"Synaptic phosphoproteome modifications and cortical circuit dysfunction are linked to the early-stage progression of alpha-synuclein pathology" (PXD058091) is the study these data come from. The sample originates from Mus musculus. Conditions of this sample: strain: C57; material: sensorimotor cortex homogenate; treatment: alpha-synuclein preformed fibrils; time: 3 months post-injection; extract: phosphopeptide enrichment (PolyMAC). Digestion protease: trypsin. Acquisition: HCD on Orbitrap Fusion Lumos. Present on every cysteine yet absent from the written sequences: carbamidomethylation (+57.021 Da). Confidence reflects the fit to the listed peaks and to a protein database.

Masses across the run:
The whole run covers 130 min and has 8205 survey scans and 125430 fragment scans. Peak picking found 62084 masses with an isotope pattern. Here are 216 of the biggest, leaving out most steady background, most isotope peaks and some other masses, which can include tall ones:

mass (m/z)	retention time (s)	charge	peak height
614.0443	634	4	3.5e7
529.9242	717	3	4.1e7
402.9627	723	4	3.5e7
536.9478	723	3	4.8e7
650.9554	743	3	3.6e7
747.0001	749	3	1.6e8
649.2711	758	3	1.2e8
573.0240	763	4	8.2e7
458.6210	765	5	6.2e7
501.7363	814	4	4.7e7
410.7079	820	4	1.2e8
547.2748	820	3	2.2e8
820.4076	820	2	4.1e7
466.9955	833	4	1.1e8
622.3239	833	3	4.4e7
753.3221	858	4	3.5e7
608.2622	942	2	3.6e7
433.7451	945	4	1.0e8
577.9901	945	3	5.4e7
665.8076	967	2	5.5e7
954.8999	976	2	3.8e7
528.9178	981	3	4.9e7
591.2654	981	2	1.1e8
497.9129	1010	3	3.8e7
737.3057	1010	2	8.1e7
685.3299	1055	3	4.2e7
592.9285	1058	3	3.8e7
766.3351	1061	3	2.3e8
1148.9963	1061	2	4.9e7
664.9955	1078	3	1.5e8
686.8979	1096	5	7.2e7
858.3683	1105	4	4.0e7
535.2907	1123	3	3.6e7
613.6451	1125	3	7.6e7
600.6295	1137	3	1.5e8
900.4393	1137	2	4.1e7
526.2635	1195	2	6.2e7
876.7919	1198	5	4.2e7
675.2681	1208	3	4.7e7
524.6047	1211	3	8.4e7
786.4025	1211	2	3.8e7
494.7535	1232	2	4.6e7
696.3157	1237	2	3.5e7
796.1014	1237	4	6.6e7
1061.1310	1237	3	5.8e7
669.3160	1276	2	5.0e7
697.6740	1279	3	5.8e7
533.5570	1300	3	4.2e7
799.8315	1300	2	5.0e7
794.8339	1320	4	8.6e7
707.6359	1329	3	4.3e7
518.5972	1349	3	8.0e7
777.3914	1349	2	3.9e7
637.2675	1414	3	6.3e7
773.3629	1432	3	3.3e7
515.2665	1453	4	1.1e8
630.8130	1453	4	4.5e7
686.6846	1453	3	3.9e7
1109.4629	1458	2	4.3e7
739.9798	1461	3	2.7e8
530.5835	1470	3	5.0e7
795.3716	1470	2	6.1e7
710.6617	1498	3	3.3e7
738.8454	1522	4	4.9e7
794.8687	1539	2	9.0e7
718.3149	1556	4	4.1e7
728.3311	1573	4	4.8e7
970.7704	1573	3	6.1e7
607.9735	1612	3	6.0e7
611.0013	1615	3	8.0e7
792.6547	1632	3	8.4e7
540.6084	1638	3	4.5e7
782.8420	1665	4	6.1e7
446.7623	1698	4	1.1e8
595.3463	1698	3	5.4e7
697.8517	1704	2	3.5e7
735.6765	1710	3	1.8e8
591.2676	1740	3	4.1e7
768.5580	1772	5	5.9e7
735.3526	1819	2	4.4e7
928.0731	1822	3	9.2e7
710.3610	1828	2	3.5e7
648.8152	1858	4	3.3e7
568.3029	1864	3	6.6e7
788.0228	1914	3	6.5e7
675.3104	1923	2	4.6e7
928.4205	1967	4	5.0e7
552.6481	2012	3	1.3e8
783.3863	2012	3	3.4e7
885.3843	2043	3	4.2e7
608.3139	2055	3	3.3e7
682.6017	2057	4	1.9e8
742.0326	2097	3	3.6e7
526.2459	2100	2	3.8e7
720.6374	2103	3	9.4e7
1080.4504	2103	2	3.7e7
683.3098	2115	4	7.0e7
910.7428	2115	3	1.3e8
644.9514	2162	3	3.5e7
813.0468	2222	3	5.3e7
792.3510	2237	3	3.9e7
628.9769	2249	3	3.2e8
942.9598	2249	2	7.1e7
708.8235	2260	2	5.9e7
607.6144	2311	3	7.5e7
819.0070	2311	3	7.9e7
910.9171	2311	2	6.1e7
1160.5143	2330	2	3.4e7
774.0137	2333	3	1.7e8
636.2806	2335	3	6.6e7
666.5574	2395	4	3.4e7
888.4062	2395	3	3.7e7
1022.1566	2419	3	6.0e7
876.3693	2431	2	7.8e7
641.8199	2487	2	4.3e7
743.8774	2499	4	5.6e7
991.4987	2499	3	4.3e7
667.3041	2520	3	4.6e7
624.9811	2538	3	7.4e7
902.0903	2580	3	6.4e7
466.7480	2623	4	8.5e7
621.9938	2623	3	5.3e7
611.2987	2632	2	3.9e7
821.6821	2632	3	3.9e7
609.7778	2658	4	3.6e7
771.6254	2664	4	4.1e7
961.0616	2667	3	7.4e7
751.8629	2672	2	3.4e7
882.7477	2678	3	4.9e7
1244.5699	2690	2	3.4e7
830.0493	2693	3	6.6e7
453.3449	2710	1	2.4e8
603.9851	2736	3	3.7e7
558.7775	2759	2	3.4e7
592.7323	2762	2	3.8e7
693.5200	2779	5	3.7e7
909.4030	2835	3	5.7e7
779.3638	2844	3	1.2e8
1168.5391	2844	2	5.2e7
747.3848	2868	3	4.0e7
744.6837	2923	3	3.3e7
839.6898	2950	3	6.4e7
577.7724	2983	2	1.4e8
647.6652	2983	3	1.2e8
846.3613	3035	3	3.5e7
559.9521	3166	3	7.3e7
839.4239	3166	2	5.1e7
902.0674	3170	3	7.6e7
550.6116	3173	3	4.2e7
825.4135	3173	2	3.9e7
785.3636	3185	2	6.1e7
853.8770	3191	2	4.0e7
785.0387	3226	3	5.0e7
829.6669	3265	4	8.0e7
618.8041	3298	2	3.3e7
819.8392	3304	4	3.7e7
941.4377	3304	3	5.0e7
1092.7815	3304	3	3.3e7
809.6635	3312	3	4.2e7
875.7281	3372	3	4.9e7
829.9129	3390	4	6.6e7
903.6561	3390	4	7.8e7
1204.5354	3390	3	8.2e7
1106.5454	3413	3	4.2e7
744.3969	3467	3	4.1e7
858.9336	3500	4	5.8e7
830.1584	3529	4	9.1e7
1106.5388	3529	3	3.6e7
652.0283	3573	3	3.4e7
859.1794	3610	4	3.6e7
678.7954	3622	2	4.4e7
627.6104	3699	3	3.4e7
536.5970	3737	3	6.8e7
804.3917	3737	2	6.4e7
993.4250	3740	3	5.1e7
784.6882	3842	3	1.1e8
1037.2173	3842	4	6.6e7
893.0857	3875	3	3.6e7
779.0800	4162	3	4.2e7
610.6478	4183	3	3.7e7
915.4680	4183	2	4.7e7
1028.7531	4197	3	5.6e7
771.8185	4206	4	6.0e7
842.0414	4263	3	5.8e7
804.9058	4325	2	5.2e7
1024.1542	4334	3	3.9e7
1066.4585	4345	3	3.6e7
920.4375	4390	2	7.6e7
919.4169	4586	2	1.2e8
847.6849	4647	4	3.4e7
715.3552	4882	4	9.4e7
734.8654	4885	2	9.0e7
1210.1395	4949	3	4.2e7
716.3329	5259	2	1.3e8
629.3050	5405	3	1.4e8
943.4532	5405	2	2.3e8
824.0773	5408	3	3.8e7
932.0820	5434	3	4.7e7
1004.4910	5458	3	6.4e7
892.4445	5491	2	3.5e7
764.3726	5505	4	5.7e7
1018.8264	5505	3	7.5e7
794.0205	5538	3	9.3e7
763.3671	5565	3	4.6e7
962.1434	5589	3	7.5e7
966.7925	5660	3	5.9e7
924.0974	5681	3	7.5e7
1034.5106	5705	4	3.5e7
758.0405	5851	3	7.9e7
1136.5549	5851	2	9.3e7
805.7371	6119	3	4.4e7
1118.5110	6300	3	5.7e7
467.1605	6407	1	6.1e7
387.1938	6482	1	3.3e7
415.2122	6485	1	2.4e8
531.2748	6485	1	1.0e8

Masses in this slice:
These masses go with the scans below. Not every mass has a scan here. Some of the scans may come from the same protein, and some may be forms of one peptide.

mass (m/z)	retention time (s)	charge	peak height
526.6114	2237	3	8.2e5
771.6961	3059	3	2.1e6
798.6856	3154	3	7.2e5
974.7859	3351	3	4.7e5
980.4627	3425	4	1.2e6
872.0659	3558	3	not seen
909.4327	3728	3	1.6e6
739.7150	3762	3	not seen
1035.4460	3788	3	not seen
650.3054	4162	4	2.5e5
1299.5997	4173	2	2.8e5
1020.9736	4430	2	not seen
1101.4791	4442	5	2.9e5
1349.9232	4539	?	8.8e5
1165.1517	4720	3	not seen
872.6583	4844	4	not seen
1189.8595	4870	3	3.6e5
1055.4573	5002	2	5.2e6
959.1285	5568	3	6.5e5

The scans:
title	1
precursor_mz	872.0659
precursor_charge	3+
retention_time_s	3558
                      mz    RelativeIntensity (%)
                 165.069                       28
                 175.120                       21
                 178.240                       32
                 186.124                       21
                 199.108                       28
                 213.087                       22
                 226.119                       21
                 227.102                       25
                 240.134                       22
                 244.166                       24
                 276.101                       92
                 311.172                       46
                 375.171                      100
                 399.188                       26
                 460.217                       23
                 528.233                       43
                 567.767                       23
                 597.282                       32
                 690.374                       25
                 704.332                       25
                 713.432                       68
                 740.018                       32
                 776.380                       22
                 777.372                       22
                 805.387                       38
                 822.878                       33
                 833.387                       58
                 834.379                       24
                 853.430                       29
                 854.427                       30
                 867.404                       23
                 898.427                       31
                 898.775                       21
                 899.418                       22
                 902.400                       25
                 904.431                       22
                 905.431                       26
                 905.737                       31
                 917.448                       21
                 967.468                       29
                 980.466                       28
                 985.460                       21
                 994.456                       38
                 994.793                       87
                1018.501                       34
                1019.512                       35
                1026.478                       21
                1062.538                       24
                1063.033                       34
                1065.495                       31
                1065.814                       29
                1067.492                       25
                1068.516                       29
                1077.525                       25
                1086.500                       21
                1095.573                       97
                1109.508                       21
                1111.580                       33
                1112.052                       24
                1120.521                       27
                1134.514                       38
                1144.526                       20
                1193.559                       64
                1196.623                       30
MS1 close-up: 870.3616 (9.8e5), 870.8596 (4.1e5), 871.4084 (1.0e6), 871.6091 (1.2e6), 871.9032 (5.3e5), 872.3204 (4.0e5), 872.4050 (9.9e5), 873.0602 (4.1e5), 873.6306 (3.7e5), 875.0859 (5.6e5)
Hits:
1) M(+15.99)QVPTAEEMSSLTPESS(+79.97)PELAKR - leaning
2) M(+15.99)QVPTAEEMSSLTPES(+79.97)SPELAKR - doubtful
Source protein: Serine/threonine-protein kinase BRSK1 (Brsk1, Q5RJI5)
Fragment ions, taking the likeliest candidate:
y1 175.120
b2 276.101
b3-CH4SO 311.172
b3 375.171
internal PTAE 399.188
internal PTAEE 528.233
y10²⁺ 597.282
y6 713.432
b8 902.400
y8 967.468
y10-H3PO4 1095.573
y20²⁺ 1120.521
y10 1193.559
y11-H3PO4 1196.623

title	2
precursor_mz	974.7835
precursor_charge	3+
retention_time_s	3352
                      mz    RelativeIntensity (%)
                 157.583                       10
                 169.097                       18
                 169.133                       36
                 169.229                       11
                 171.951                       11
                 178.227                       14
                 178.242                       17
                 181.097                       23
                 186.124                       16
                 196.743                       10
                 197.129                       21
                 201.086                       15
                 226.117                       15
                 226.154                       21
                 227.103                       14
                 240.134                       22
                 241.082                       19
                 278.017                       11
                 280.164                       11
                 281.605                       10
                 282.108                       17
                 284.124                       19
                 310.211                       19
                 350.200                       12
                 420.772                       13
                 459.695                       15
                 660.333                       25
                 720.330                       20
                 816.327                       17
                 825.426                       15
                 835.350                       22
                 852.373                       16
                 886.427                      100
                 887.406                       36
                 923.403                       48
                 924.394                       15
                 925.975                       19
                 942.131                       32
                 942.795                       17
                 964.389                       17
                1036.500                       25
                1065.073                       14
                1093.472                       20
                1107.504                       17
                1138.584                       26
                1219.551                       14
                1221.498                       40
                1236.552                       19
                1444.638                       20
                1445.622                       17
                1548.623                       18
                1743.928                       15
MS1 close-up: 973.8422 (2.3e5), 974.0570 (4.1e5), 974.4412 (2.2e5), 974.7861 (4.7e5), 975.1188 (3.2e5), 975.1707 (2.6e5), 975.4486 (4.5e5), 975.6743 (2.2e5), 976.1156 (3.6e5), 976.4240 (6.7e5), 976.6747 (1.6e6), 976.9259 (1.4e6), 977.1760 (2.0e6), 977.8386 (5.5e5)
Hits:
1) TRAS(+79.97)NELALAELEEDEGKPEGPANSSK - leaning
2) T(+79.97)RASNELALAELEEDEGKPEGPANSSK - doubtful
Source protein: Ras-related protein Rab-15 (Rab15, Q8K386)
Fragment ions, taking the likeliest candidate:
internal GPA 226.117
internal PEG 284.124
y7 660.333
b8-H3PO4 825.426
b7-NH3 835.350
b7 852.373
y9 886.427
b8 923.403
precursor-H3PO4³⁺ 942.131
b9 1036.500
b10 1107.504
b11-H3PO4 1138.584
b11-NH3 1219.551
b11 1236.552
y14 1444.638

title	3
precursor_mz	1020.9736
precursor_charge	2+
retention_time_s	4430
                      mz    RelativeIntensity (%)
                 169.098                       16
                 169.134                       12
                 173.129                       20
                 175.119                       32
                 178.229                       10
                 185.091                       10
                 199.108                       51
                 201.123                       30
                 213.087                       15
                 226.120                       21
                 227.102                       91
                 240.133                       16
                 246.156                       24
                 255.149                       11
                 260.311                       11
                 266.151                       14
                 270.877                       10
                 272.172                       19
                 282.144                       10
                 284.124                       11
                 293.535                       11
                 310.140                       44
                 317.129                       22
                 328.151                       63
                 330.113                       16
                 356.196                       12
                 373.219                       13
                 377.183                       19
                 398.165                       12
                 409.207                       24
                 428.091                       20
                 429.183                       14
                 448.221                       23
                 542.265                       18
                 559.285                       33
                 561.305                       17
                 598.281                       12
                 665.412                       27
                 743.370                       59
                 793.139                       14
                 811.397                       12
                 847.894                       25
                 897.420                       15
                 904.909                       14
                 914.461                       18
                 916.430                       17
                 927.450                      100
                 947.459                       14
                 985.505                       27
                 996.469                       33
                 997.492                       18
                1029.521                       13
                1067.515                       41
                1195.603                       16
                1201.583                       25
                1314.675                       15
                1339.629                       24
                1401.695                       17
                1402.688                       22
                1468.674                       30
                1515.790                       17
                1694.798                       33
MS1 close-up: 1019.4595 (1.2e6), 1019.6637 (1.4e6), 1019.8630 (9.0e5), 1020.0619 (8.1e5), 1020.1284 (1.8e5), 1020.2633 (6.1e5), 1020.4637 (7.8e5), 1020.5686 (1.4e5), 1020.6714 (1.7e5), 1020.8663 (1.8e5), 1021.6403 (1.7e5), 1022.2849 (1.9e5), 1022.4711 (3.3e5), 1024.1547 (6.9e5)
Hits:
1) S(+79.97)MEVLSITDAGSGGSPVPTR - fairly confident
Source protein: Serine/threonine-protein kinase BRSK1 (Brsk1, Q5RJI5)
Fragment ions:
y1 175.119
b3-H3PO4 330.113
y3-NH3 356.196
y3 373.219
b3 428.091
b4-H3PO4 429.183
b5-H3PO4 542.265
y10 914.461
y11 985.505
y13 1201.583
y14 1314.675
y15 1401.695
y15 M+1 1402.688

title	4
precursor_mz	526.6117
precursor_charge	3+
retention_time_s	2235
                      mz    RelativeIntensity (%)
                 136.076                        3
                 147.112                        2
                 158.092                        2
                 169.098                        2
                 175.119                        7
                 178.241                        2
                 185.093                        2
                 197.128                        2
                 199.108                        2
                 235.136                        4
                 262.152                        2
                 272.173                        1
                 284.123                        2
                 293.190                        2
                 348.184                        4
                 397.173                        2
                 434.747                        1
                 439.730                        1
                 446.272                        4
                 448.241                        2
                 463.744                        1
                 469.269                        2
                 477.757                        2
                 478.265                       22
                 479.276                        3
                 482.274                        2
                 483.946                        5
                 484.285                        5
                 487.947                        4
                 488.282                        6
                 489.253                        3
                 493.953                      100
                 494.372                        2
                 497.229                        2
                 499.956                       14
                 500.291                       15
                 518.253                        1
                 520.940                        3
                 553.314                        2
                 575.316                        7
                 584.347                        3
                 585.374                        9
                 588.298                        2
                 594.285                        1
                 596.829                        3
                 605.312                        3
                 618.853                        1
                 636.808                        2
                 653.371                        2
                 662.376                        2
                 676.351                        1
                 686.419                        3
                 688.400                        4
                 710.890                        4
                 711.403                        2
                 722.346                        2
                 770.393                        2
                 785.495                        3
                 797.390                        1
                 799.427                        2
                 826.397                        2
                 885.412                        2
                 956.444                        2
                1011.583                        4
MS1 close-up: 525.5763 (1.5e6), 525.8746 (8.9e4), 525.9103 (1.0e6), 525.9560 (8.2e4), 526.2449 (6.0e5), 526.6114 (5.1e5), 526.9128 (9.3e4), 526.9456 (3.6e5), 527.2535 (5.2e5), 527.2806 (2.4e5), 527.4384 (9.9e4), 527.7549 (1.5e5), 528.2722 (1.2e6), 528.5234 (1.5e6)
Hits:
1) RSS(+79.97)RPEVTPISLR - leaning
2) RS(+79.97)SRPEVTPISLR - doubtful
Source protein: GAS2-like protein 1 (Gas2l1, Q8JZP9)
Fragment ions, taking the likeliest candidate:
y1-NH3 158.092
y1 175.119
internal TP 199.108
b4-H3PO4²⁺ 235.136
b4²⁺ 284.123
y5²⁺ 293.190
b6-H3PO4²⁺ 348.184
b6²⁺ 397.173
b8-H3PO4²⁺ 448.241
b4-H3PO4 469.269
internal RPEV 482.274
precursor-H3PO4³⁺ 493.953
b8²⁺ 497.229
precursor-NH3³⁺ 520.940
b10-H3PO4²⁺ 553.314
y10²⁺ 584.347
y5 585.374
b11-H3PO4²⁺ 596.829
y11-H3PO4²⁺ 618.853
b11-H2O²⁺ 636.808
b12-H3PO4²⁺ 653.371
y12-H3PO4²⁺ 662.376
y6 686.419
y7 785.495
y9 1011.583

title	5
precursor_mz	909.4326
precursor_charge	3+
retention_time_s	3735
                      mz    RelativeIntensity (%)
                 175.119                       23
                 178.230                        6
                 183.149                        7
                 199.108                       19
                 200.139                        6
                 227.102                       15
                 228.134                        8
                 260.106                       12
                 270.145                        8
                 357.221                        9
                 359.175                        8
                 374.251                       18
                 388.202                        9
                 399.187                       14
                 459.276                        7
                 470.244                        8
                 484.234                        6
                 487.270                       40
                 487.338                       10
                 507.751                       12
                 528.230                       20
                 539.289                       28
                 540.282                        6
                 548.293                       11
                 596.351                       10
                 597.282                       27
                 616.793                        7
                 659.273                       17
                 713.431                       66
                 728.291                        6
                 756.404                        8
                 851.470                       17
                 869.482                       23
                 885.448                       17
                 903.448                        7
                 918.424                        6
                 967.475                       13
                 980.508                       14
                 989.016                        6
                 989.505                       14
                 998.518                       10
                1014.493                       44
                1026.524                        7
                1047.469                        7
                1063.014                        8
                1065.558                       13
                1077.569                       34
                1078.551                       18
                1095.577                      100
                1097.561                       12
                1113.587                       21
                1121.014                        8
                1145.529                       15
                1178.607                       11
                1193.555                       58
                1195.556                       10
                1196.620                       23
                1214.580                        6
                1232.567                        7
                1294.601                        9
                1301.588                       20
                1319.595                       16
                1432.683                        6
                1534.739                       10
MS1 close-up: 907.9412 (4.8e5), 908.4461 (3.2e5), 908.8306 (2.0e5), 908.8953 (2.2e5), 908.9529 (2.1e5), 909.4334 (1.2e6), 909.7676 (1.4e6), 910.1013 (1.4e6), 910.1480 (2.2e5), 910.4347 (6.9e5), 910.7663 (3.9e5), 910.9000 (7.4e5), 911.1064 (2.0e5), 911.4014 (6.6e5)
Hits:
1) KMQVPTAEEMSSLTPESS(+79.97)PELAKR - fairly confident
2) KMQVPTAEEMSSLTPES(+79.97)SPELAKR - doubtful
Source protein: Serine/threonine-protein kinase BRSK1 (Brsk1, Q5RJI5)
Fragment ions, taking the likeliest candidate:
y1 175.119
internal PT 199.108
internal AK 200.139
internal PE 227.102
internal QV 228.134
internal MQ 260.106
internal PTA 270.145
y6²⁺ 357.221
internal MQV 359.175
y3 374.251
b3 388.202
internal PTAE 399.187
a4 459.276
b4-NH3 470.244
y8²⁺ 484.234
b4 487.270
y4 487.338
b9²⁺ 507.751
internal PTAEE 528.230
y10-H3PO4²⁺ 548.293
y10²⁺ 597.282
b11²⁺ 616.793
internal PTAEEM 659.273
y6 713.431
b7 756.404
y8-H3PO4 869.482
b8 885.448
y9-H3PO4 998.518
b9 1014.493
y10-H3PO4 1095.577
b10 1145.529
y10 1193.555
y11-H3PO4 1196.620
b11 1232.567
y11 1294.601
b12-H2O 1301.588
b12 1319.595
b13 1432.683

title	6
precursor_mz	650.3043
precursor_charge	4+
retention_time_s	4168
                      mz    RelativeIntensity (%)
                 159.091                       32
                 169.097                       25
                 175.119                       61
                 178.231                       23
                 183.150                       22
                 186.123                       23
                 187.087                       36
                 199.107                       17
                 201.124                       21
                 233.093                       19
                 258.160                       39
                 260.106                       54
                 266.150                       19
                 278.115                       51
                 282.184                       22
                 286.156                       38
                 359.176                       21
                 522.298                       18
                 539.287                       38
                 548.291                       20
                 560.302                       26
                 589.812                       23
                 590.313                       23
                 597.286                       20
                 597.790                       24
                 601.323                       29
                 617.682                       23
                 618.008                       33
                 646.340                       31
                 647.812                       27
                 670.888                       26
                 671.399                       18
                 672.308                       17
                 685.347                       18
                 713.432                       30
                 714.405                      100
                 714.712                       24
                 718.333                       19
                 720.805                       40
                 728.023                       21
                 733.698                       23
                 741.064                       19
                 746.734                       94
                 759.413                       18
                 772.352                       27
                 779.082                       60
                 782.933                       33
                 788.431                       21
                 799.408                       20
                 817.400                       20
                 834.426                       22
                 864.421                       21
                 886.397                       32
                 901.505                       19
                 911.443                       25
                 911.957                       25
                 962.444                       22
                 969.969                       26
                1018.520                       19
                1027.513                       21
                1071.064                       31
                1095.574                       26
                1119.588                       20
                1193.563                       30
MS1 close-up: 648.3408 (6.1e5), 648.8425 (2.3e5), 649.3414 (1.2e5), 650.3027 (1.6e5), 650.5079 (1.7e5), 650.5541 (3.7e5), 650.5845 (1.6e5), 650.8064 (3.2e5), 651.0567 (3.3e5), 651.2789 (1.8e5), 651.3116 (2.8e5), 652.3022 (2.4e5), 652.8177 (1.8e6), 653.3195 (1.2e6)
Compared with scan 5, this peptide measures about 128.09 Da lighter. Shared peaks include that scan's y1, y6, y10 and y10²⁺. Shifted by that mass: scan 5's b3 to 260.106 (b2 here), b4 to 359.176 (b3 here), b9 to 886.397 (b8 here).
Hits:
1) MQVPTAEEMSSLTPESS(+79.97)PELAKR - tentative
2) MQVPTAEEMSSLTPES(+79.97)SPELAKR - doubtful
Source protein: Serine/threonine-protein kinase BRSK1 (Brsk1, Q5RJI5)
Fragment ions, taking the likeliest candidate:
y1 175.119
b2 260.106
b3 359.176
y10-H3PO4²⁺ 548.291
y10²⁺ 597.286
y10²⁺ M+1 597.790
y11²⁺ 647.812
y6 713.432
b8 886.397
y10-H3PO4 1095.574
y10 1193.563

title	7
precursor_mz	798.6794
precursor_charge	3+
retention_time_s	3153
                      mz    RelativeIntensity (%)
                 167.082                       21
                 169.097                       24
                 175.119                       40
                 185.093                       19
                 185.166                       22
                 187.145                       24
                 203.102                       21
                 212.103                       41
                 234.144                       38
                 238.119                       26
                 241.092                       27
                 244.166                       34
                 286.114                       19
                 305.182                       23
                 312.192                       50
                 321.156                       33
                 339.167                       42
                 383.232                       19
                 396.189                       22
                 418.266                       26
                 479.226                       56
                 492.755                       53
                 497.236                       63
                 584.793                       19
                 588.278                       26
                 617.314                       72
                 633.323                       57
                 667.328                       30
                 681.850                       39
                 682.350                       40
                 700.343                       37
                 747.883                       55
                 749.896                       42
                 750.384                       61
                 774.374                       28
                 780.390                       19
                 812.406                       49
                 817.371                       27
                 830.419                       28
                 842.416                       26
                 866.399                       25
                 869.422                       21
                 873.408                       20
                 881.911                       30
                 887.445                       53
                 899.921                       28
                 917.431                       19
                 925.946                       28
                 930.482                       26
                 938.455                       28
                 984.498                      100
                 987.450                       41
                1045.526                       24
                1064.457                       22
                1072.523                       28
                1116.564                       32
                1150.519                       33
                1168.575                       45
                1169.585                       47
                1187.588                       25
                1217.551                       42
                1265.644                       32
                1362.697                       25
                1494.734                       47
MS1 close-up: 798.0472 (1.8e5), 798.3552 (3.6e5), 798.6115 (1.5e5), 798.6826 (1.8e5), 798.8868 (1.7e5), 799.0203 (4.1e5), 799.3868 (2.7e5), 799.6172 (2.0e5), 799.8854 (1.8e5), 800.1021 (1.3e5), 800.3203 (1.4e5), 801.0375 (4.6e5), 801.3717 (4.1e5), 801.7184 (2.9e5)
Hits:
1) AS(+79.97)PTGTPGTT(+79.97)PPPSPGGGVGGAAWR picked at isotope +1 - tentative
2) AS(+79.97)PTGTPGT(+79.97)TPPPSPGGGVGGAAWR picked at isotope +1 - doubtful
3) ASPTGT(+79.97)PGTT(+79.97)PPPSPGGGVGGAAWR picked at isotope +1 - doubtful
4) ASPT(+79.97)GTPGTT(+79.97)PPPSPGGGVGGAAWR picked at isotope +1 - doubtful
Source protein: Serine/threonine-protein kinase BRSK1 (Brsk1, Q5RJI5)
Fragment ions, taking the likeliest candidate:
y1 175.119
internal PGG 212.103
b3-H3PO4 238.119
b4-H3PO4 339.167
b5-H3PO4 396.189
y11²⁺ 492.755
b6-H3PO4 497.236
y13²⁺ 584.793
y6 617.314
y14²⁺ 633.323
y15²⁺ 681.850
y15²⁺ M+1 682.350
y9 830.419
y10 887.445
y19²⁺ 899.921
y11 984.498
y13 1168.575
y13 M+1 1169.585
y14 1265.644
y15 1362.697

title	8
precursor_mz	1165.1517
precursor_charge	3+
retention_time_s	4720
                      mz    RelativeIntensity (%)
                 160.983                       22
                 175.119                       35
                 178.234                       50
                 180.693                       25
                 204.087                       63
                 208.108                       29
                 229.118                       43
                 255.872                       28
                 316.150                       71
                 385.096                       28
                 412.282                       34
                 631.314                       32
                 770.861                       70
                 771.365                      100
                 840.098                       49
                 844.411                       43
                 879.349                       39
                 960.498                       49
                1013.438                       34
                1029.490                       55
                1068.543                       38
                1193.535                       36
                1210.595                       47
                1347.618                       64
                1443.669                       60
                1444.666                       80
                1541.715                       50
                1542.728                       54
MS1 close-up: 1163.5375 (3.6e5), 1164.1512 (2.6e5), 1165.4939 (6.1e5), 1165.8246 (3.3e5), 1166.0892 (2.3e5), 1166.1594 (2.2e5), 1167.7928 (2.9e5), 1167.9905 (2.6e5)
Hits:
1) LDSMESSETSCRDLSSS(+79.97)PPGPYGQEMYVFR picked at isotope +1 - doubtful
2) LDSMESSETSCRDLS(+79.97)SSPPGPYGQEMYVFR picked at isotope +1 - doubtful
3) LDSMES(+79.97)SETSCRDLSSSPPGPYGQEMYVFR picked at isotope +1 - doubtful
4) LDSMESS(+79.97)ETSCRDLSSSPPGPYGQEMYVFR picked at isotope +1 - doubtful
Source protein: 5'-AMP-activated protein kinase subunit beta-2 (Prkab2, Q6PAM0), if the peptide is right
Fragment ions, taking the likeliest candidate:
y1 175.119
b2 229.118
b3 316.150
y13²⁺ 770.861
y13²⁺ M+1 771.365
y6 844.411
b8 879.349
y8 1029.490
y12 1443.669
y12 M+1 1444.666

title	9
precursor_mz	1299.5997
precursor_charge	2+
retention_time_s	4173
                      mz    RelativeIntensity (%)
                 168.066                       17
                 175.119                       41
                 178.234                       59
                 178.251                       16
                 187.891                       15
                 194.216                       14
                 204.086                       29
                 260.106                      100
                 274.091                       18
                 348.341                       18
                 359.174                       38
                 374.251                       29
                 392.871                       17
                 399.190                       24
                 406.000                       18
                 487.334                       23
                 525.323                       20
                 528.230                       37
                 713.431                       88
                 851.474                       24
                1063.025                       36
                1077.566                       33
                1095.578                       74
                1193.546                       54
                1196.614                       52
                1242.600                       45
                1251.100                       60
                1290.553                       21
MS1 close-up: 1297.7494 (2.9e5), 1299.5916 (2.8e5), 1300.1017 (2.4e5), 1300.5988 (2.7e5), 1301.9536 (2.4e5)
Compared with scan 5, this peptide measures about 128.09 Da lighter. The peaks in common include scan 5's y1, y3, y4, y6 and y10. Moved by the same mass: scan 5's b3 to 260.106 (b2 here), b4 to 359.174 (b3 here).
Hits:
1) MQVPTAEEMSSLTPESS(+79.97)PELAKR - leaning
2) MQVPTAEEMSSLTPES(+79.97)SPELAKR - doubtful
Source protein: Serine/threonine-protein kinase BRSK1 (Brsk1, Q5RJI5)
Fragment ions, taking the likeliest candidate:
y1 175.119
b2 260.106
b3 359.174
y3 374.251
internal PTAE 399.190
y4 487.334
internal PTAEE 528.230
y6 713.431
y10-H3PO4 1095.578
y10 1193.546

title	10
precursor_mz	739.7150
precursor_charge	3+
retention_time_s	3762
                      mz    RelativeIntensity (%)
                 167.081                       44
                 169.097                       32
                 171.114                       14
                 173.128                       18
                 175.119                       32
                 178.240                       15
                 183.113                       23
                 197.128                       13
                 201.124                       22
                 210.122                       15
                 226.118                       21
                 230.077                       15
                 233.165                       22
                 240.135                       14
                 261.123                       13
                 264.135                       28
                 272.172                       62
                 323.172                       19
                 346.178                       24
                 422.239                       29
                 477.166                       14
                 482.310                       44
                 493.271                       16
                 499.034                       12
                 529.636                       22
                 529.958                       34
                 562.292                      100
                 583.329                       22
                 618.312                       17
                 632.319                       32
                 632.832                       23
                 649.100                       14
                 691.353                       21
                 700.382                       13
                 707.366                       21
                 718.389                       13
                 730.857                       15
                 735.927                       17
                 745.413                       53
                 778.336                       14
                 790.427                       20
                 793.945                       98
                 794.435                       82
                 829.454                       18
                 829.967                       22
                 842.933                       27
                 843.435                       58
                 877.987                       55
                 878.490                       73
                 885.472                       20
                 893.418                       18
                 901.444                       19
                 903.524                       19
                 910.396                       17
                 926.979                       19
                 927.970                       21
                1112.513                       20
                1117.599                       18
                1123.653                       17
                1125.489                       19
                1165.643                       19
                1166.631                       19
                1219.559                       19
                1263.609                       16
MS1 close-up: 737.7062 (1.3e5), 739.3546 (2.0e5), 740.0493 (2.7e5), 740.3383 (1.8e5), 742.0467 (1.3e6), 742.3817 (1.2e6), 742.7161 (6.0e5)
Hits:
1) VTYPAPPQVPPTRYS(+79.97)PIPR picked at isotope +1 - fairly confident
2) VTYPAPPQVPPT(+79.97)RYSPIPR picked at isotope +1 - doubtful
Source protein: Disks large homolog 3 (Dlg3, P70175)
Fragment ions, taking the likeliest candidate:
a2 173.128
y1 175.119
b2-H2O 183.113
b2 201.124
y2 272.172
internal PPQ 323.172
b3-H2O 346.178
internal PPQV 422.239
y4 482.310
y10-H3PO4²⁺ 583.329
y10²⁺ 632.319
y13-H3PO4²⁺ 745.413
y14-H3PO4²⁺ 793.945
y14²⁺ 842.933
y14²⁺ M+1 843.435
y16-H3PO4²⁺ 877.987
y16-H3PO4²⁺ M+1 878.490
y16²⁺ 926.979
y10-H3PO4 1165.643

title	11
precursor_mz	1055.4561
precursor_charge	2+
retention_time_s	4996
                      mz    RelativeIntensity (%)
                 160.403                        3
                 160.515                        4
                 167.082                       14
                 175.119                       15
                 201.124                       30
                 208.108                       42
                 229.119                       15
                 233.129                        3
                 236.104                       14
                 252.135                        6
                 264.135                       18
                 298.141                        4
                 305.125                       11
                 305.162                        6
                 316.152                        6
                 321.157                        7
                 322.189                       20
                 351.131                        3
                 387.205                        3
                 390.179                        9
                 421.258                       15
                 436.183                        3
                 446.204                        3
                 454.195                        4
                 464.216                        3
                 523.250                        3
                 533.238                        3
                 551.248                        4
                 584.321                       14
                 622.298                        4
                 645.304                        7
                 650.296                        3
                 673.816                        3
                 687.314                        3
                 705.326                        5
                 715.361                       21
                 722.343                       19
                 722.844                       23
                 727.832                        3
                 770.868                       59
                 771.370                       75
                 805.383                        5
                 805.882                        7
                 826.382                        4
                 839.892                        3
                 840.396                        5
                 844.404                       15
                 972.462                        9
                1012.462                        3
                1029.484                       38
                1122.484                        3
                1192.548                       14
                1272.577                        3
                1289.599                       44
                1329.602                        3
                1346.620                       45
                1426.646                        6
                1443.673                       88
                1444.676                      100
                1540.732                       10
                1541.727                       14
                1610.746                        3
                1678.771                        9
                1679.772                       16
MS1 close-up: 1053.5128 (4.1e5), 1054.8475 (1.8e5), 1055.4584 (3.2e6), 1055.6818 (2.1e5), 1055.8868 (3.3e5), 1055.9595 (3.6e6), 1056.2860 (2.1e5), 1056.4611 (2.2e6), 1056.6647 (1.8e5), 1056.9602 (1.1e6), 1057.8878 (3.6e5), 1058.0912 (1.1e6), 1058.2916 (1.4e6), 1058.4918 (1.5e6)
Hits:
1) DLSSS(+79.97)PPGPYGQEMYVFR - leaning
2) DLSS(+79.97)SPPGPYGQEMYVFR - doubtful
Source protein: 5'-AMP-activated protein kinase subunit beta-2 (Prkab2, Q6PAM0)
Fragment ions, taking the likeliest candidate:
y1 175.119
a2 201.124
b2 229.119
internal PPG 252.135
b3-H2O 298.141
y2-NH3 305.162
b3 316.152
y2 322.189
y3 421.258
internal PYGQ 446.204
y4 584.321
y10²⁺ 645.304
y11²⁺ 673.816
y5 715.361
y12²⁺ 722.343
y12²⁺ M+1 722.844
y13²⁺ 770.868
y13²⁺ M+1 771.370
y14-H3PO4²⁺ 805.383
y14-H3PO4²⁺ M+1 805.882
y6 844.404
y7 972.462
y8-NH3 1012.462
y8 1029.484
y9 1192.548
y10-NH3 1272.577
y10 1289.599
y11-NH3 1329.602
y11 1346.620
y12-NH3 1426.646
y12 1443.673
y12 M+1 1444.676
y13 1540.732
y13 M+1 1541.727

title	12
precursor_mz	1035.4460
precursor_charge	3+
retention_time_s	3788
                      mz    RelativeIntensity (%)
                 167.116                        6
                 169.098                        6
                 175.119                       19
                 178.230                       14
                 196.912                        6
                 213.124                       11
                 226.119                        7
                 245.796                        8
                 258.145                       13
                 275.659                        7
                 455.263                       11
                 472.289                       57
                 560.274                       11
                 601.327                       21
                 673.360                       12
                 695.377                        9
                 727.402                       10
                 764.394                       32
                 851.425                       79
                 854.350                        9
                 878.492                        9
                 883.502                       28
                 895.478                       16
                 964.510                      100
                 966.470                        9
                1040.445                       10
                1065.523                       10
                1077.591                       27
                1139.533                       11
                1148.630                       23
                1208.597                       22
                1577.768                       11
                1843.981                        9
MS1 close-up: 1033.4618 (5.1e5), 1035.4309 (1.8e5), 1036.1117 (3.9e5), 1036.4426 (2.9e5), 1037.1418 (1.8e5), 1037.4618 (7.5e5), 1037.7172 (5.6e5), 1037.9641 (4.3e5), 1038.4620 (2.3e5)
Hits:
1) GVTSNTSDS(+79.97)ES(+79.97)SSKGQEDAILSYEPVTR - doubtful
2) GVTSNTSDS(+79.97)ESS(+79.97)SKGQEDAILSYEPVTR - doubtful
3) GVTSNTS(+79.97)DS(+79.97)ESSSKGQEDAILSYEPVTR - doubtful
4) GVTSNTS(+79.97)DSES(+79.97)SSKGQEDAILSYEPVTR - doubtful
Source protein: Disks large homolog 3 (Dlg3, P70175), if the peptide is right
Fragment ions, taking the likeliest candidate:
y1 175.119
b3 258.145
y4-NH3 455.263
y4 472.289
b6 560.274
y5 601.327
y6 764.394
y7 851.425
y8 964.510
y9 1077.591
y10 1148.630
y14 1577.768

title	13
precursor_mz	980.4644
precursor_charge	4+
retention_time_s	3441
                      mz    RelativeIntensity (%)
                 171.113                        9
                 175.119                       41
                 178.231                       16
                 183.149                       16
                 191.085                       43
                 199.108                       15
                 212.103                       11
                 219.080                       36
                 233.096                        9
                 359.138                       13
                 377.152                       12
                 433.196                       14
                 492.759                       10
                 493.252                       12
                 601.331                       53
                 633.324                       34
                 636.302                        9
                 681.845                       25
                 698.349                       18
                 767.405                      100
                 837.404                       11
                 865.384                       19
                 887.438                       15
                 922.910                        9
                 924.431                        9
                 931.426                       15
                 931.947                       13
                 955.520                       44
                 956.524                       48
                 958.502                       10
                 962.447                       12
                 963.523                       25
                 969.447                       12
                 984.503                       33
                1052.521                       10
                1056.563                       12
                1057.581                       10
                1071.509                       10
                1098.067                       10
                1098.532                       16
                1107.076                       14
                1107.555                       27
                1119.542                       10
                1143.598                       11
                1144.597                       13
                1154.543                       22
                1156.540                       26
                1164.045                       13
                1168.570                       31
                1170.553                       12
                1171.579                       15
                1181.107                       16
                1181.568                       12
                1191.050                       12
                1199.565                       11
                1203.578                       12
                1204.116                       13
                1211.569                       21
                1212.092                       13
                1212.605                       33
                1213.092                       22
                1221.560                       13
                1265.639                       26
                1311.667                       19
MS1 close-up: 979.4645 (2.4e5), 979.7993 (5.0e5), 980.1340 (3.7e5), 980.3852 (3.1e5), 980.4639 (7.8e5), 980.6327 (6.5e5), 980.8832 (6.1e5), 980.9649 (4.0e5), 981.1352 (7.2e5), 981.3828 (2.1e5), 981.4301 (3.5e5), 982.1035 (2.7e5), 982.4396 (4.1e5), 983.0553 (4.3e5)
Hits: no reliable match

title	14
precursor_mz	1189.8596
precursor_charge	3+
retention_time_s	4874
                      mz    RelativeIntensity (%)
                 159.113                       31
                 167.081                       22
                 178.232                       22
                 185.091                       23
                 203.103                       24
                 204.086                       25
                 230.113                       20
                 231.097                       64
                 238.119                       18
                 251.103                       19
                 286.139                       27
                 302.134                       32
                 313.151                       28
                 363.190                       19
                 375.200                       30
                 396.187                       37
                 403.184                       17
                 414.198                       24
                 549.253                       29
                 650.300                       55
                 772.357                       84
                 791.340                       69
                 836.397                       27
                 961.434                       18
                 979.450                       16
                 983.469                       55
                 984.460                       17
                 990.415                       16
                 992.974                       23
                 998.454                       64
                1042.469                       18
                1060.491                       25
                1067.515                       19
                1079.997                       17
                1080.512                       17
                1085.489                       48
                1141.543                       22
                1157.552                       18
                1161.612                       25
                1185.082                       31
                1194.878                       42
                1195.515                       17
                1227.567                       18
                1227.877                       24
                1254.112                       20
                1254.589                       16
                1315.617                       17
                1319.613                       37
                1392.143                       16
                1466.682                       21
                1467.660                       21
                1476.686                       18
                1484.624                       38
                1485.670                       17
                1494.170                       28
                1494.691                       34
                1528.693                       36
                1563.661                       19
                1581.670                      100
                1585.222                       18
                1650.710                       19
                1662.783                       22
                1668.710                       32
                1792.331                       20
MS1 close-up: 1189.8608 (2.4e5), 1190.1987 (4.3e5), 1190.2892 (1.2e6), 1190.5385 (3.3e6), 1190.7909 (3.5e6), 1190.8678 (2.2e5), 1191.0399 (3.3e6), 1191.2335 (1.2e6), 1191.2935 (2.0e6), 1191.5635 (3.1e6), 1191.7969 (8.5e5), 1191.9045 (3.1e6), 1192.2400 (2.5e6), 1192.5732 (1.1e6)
Hits:
1) S(+79.97)VSGASTGLSSSPLSSPRS(+79.97)PVFSFSPEPGAGDEAR - doubtful
2) SVS(+79.97)GASTGLSSSPLSSPRS(+79.97)PVFSFSPEPGAGDEAR - doubtful
3) SVSGAS(+79.97)TGLSSSPLSSPRS(+79.97)PVFSFSPEPGAGDEAR - doubtful
4) S(+79.97)VSGASTGLSSSPLSS(+79.97)PRSPVFSFSPEPGAGDEAR - doubtful
Source protein: Serine/threonine-protein kinase BRSK1 (Brsk1, Q5RJI5), if the peptide is right
Fragment ions, taking the likeliest candidate:
b4-H3PO4 313.151
y3 375.200
y8 772.357
y19-H3PO4²⁺ 992.974
y10 998.454
b21-H2O²⁺ 1042.469
y21-H3PO4²⁺ 1079.997
y11 1085.489
y23-H3PO4²⁺ 1185.082
y26-H3PO4²⁺ 1315.617
y13 1319.613
y14 1466.682
b16-H2O 1467.660
b16 1485.670
y30-H3PO4²⁺ 1494.691
y16 1662.783

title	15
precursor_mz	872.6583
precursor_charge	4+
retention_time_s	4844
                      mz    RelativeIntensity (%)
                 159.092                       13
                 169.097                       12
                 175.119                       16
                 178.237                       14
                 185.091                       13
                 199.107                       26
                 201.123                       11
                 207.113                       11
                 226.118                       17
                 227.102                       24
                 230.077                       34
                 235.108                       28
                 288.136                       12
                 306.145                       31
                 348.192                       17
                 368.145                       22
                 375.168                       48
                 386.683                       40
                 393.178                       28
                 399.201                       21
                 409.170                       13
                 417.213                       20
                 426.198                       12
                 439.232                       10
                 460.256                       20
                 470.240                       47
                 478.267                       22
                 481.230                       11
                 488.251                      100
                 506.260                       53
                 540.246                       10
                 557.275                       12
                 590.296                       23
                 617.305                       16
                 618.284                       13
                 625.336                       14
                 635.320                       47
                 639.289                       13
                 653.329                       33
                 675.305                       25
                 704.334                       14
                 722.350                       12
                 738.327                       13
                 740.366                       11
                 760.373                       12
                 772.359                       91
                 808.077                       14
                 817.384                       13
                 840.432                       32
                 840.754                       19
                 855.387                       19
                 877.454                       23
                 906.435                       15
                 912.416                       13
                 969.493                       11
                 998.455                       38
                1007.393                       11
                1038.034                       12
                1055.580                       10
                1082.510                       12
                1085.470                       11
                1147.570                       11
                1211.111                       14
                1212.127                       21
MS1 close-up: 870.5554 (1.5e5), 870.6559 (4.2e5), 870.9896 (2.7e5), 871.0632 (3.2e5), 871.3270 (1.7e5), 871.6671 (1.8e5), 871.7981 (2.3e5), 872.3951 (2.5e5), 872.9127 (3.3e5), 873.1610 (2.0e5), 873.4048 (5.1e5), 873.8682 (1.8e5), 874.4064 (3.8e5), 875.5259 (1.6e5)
Hits:
1) S(+79.97)VSGASTGLSSSPLSSPRSPVFSFSPEPGAGDEAR - doubtful
2) SVSGASTGLSSS(+79.97)PLSSPRSPVFSFSPEPGAGDEAR - doubtful
3) SVSGASTGLSSSPLSS(+79.97)PRSPVFSFSPEPGAGDEAR - doubtful
4) SVSGASTGLSSSPLSSPRS(+79.97)PVFSFSPEPGAGDEAR - doubtful
Source protein: Serine/threonine-protein kinase BRSK1 (Brsk1, Q5RJI5), if the peptide is right
Fragment ions, taking the likeliest candidate:
b2-H3PO4 169.097
y1 175.119
y8²⁺ 386.683
y6 618.284
y7 675.305
y8 772.359
y10 998.455

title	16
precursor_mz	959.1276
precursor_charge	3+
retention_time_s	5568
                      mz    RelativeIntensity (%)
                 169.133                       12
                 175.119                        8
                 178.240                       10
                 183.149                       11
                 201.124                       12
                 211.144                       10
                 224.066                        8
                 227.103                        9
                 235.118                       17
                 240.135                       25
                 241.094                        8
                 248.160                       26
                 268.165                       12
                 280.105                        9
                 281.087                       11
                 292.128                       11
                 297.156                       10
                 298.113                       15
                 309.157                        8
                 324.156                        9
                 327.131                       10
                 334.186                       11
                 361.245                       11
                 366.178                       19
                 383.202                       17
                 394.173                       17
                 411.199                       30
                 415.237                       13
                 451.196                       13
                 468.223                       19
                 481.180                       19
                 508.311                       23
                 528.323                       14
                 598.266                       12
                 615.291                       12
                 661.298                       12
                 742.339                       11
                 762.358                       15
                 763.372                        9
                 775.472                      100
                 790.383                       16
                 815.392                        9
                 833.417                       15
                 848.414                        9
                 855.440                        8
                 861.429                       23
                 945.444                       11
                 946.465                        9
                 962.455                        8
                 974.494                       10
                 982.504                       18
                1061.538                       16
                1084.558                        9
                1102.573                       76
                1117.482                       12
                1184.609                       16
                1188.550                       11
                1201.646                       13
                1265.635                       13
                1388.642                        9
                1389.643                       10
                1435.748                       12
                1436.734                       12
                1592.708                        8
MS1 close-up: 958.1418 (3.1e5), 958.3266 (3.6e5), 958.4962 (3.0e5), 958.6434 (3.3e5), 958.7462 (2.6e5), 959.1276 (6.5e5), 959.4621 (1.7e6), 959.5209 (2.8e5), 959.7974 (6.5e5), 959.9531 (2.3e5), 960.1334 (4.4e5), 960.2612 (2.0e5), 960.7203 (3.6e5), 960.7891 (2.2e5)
Hits:
1) GNS(+79.97)GLGFSIAGGIDNPHVPDDPGIFITK - fairly confident
2) GNSGLGFS(+79.97)IAGGIDNPHVPDDPGIFITK - doubtful
Source protein: Disks large homolog 3 (Dlg3, P70175)
Fragment ions, taking the likeliest candidate:
internal SI 201.124
internal PH 235.118
b3-H3PO4 241.094
y2 248.160
internal PGI 268.165
internal GFS 292.128
b4-H3PO4 298.113
internal DNP 327.131
internal PHV 334.186
y3 361.245
b5-H3PO4 411.199
b6-H3PO4 468.223
y4 508.311
b7-H3PO4 615.291
y7 775.472
b9-H3PO4 815.392
y18²⁺ 946.465
y10-H2O 1084.558
y10 1102.573
y11-NH3 1184.609
y11 1201.646
b26-H3PO4²⁺ 1265.635
y13 1435.748

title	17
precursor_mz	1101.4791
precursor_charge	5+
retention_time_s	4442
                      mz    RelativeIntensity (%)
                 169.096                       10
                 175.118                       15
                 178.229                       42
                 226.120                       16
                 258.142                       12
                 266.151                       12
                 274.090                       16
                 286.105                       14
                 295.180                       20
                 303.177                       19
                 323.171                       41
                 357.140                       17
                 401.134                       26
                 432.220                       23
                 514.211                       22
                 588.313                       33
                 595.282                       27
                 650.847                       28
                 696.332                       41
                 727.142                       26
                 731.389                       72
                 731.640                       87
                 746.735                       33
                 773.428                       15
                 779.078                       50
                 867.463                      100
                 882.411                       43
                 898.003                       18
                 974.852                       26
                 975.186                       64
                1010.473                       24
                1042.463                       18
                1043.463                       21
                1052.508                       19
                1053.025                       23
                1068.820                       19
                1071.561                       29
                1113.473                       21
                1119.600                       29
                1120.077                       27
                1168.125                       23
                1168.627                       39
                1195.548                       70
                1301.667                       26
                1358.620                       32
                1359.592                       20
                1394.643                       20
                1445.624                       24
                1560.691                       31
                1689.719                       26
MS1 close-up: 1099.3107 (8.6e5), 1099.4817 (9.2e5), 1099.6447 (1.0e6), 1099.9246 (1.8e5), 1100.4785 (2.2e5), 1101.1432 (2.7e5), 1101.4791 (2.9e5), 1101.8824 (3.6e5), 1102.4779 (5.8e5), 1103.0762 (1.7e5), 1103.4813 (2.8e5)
Hits: no reliable match

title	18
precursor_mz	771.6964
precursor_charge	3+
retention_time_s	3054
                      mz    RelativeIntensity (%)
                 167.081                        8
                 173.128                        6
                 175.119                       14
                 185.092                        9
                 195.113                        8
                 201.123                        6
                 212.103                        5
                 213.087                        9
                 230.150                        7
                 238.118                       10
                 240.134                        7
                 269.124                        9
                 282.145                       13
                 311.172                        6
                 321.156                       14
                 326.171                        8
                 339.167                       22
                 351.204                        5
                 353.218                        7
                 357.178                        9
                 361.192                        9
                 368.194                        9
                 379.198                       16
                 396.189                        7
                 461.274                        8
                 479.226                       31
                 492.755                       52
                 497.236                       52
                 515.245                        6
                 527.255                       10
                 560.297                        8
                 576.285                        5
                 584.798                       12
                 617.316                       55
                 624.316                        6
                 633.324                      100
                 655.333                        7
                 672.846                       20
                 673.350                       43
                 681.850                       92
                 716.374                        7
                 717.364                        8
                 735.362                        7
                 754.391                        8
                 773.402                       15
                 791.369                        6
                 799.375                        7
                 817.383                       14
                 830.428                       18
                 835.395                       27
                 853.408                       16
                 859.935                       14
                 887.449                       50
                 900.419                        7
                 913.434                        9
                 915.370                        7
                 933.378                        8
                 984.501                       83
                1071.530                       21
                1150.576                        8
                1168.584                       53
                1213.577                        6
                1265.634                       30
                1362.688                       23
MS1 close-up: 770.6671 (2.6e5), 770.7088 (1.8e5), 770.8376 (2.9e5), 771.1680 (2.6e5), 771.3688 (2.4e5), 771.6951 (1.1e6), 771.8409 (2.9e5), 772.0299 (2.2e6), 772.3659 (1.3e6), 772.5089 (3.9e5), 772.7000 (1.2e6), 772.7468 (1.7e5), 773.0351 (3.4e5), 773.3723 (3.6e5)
Hits:
1) ASPTGT(+79.97)PGTTPPPSPGGGVGGAAWR - leaning
2) AS(+79.97)PTGTPGTTPPPSPGGGVGGAAWR - doubtful
3) ASPTGTPGTT(+79.97)PPPSPGGGVGGAAWR - doubtful
Source protein: Serine/threonine-protein kinase BRSK1 (Brsk1, Q5RJI5)
Fragment ions, taking the likeliest candidate:
internal SP-H2O 167.081
y1 175.119
internal SP 185.092
internal PP 195.113
internal PGG 212.103
b3-H2O 238.118
internal PGGG 269.124
internal PPS 282.145
b4-H2O 339.167
b4 357.178
internal PGGGV 368.194
internal PPPS 379.198
b5-H2O 396.189
y11²⁺ 492.755
b6-H3PO4 497.236
y5 560.297
y13-NH3²⁺ 576.285
y13²⁺ 584.798
y6 617.316
y14-H2O²⁺ 624.316
y14²⁺ 633.324
y15-H2O²⁺ 672.846
y15²⁺ 681.850
y8 773.402
y9 830.428
b10-H3PO4 853.408
y19²⁺ 859.935
y10 887.449
b10-H2O 933.378
y11 984.501
y12 1071.530
y13-H2O 1150.576
y13 1168.584
y14 1265.634
y15 1362.688

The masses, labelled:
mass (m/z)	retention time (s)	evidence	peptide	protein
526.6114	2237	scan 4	RSS(+79.97)RPEVTPISLR (site uncertain)	Gas2l1
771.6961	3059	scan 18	ASPTGT(+79.97)PGTTPPPSPGGGVGGAAWR (site uncertain)	Brsk1
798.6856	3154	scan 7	AS(+79.97)PTGTPGTT(+79.97)PPPSPGGGVGGAAWR picked at isotope +1 (site uncertain)	Brsk1
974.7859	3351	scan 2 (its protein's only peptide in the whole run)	TRAS(+79.97)NELALAELEEDEGKPEGPANSSK (site uncertain)	Rab15 (rests on one peptide)
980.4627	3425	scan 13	unassigned	-
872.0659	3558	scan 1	M(+15.99)QVPTAEEMSSLTPESS(+79.97)PELAKR (site uncertain)	Brsk1
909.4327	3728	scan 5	KMQVPTAEEMSSLTPESS(+79.97)PELAKR (site uncertain)	Brsk1
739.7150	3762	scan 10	VTYPAPPQVPPTRYS(+79.97)PIPR picked at isotope +1 (site uncertain)	Dlg3
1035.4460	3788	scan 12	GVTSNTSDS(+79.97)ES(+79.97)SSKGQEDAILSYEPVTR (only a guess)	Dlg3, if the peptide is right
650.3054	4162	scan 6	MQVPTAEEMSSLTPESS(+79.97)PELAKR (site uncertain)	Brsk1
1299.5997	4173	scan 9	MQVPTAEEMSSLTPESS(+79.97)PELAKR (site uncertain)	Brsk1
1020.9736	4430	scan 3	S(+79.97)MEVLSITDAGSGGSPVPTR	Brsk1
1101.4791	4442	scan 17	unassigned	-
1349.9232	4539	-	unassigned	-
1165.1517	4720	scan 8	LDSMESSETSCRDLSSS(+79.97)PPGPYGQEMYVFR picked at isotope +1 (only a guess)	Prkab2, if the peptide is right
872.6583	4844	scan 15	S(+79.97)VSGASTGLSSSPLSSPRSPVFSFSPEPGAGDEAR (only a guess)	Brsk1, if the peptide is right
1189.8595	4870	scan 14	S(+79.97)VSGASTGLSSSPLSSPRS(+79.97)PVFSFSPEPGAGDEAR (only a guess)	Brsk1, if the peptide is right
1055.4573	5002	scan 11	DLSSS(+79.97)PPGPYGQEMYVFR (site uncertain)	Prkab2
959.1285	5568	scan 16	GNS(+79.97)GLGFSIAGGIDNPHVPDDPGIFITK (site uncertain)	Dlg3

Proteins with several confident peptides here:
- Scans 1, 3, 5, 6, 7, 9 and 18: 4 peptides of Serine/threonine-protein kinase BRSK1 (Brsk1, Q5RJI5). These scans cover residues 399-418, 526-550 and 570-593 of its 778 residues. Scans 14 and 15 may belong here too.
- Scans 10 and 16: 2 peptides of Disks large homolog 3 (Dlg3, P70175). These scans cover residues 155-182 and 372-390 of its 849 residues. Scan 12 may belong here too.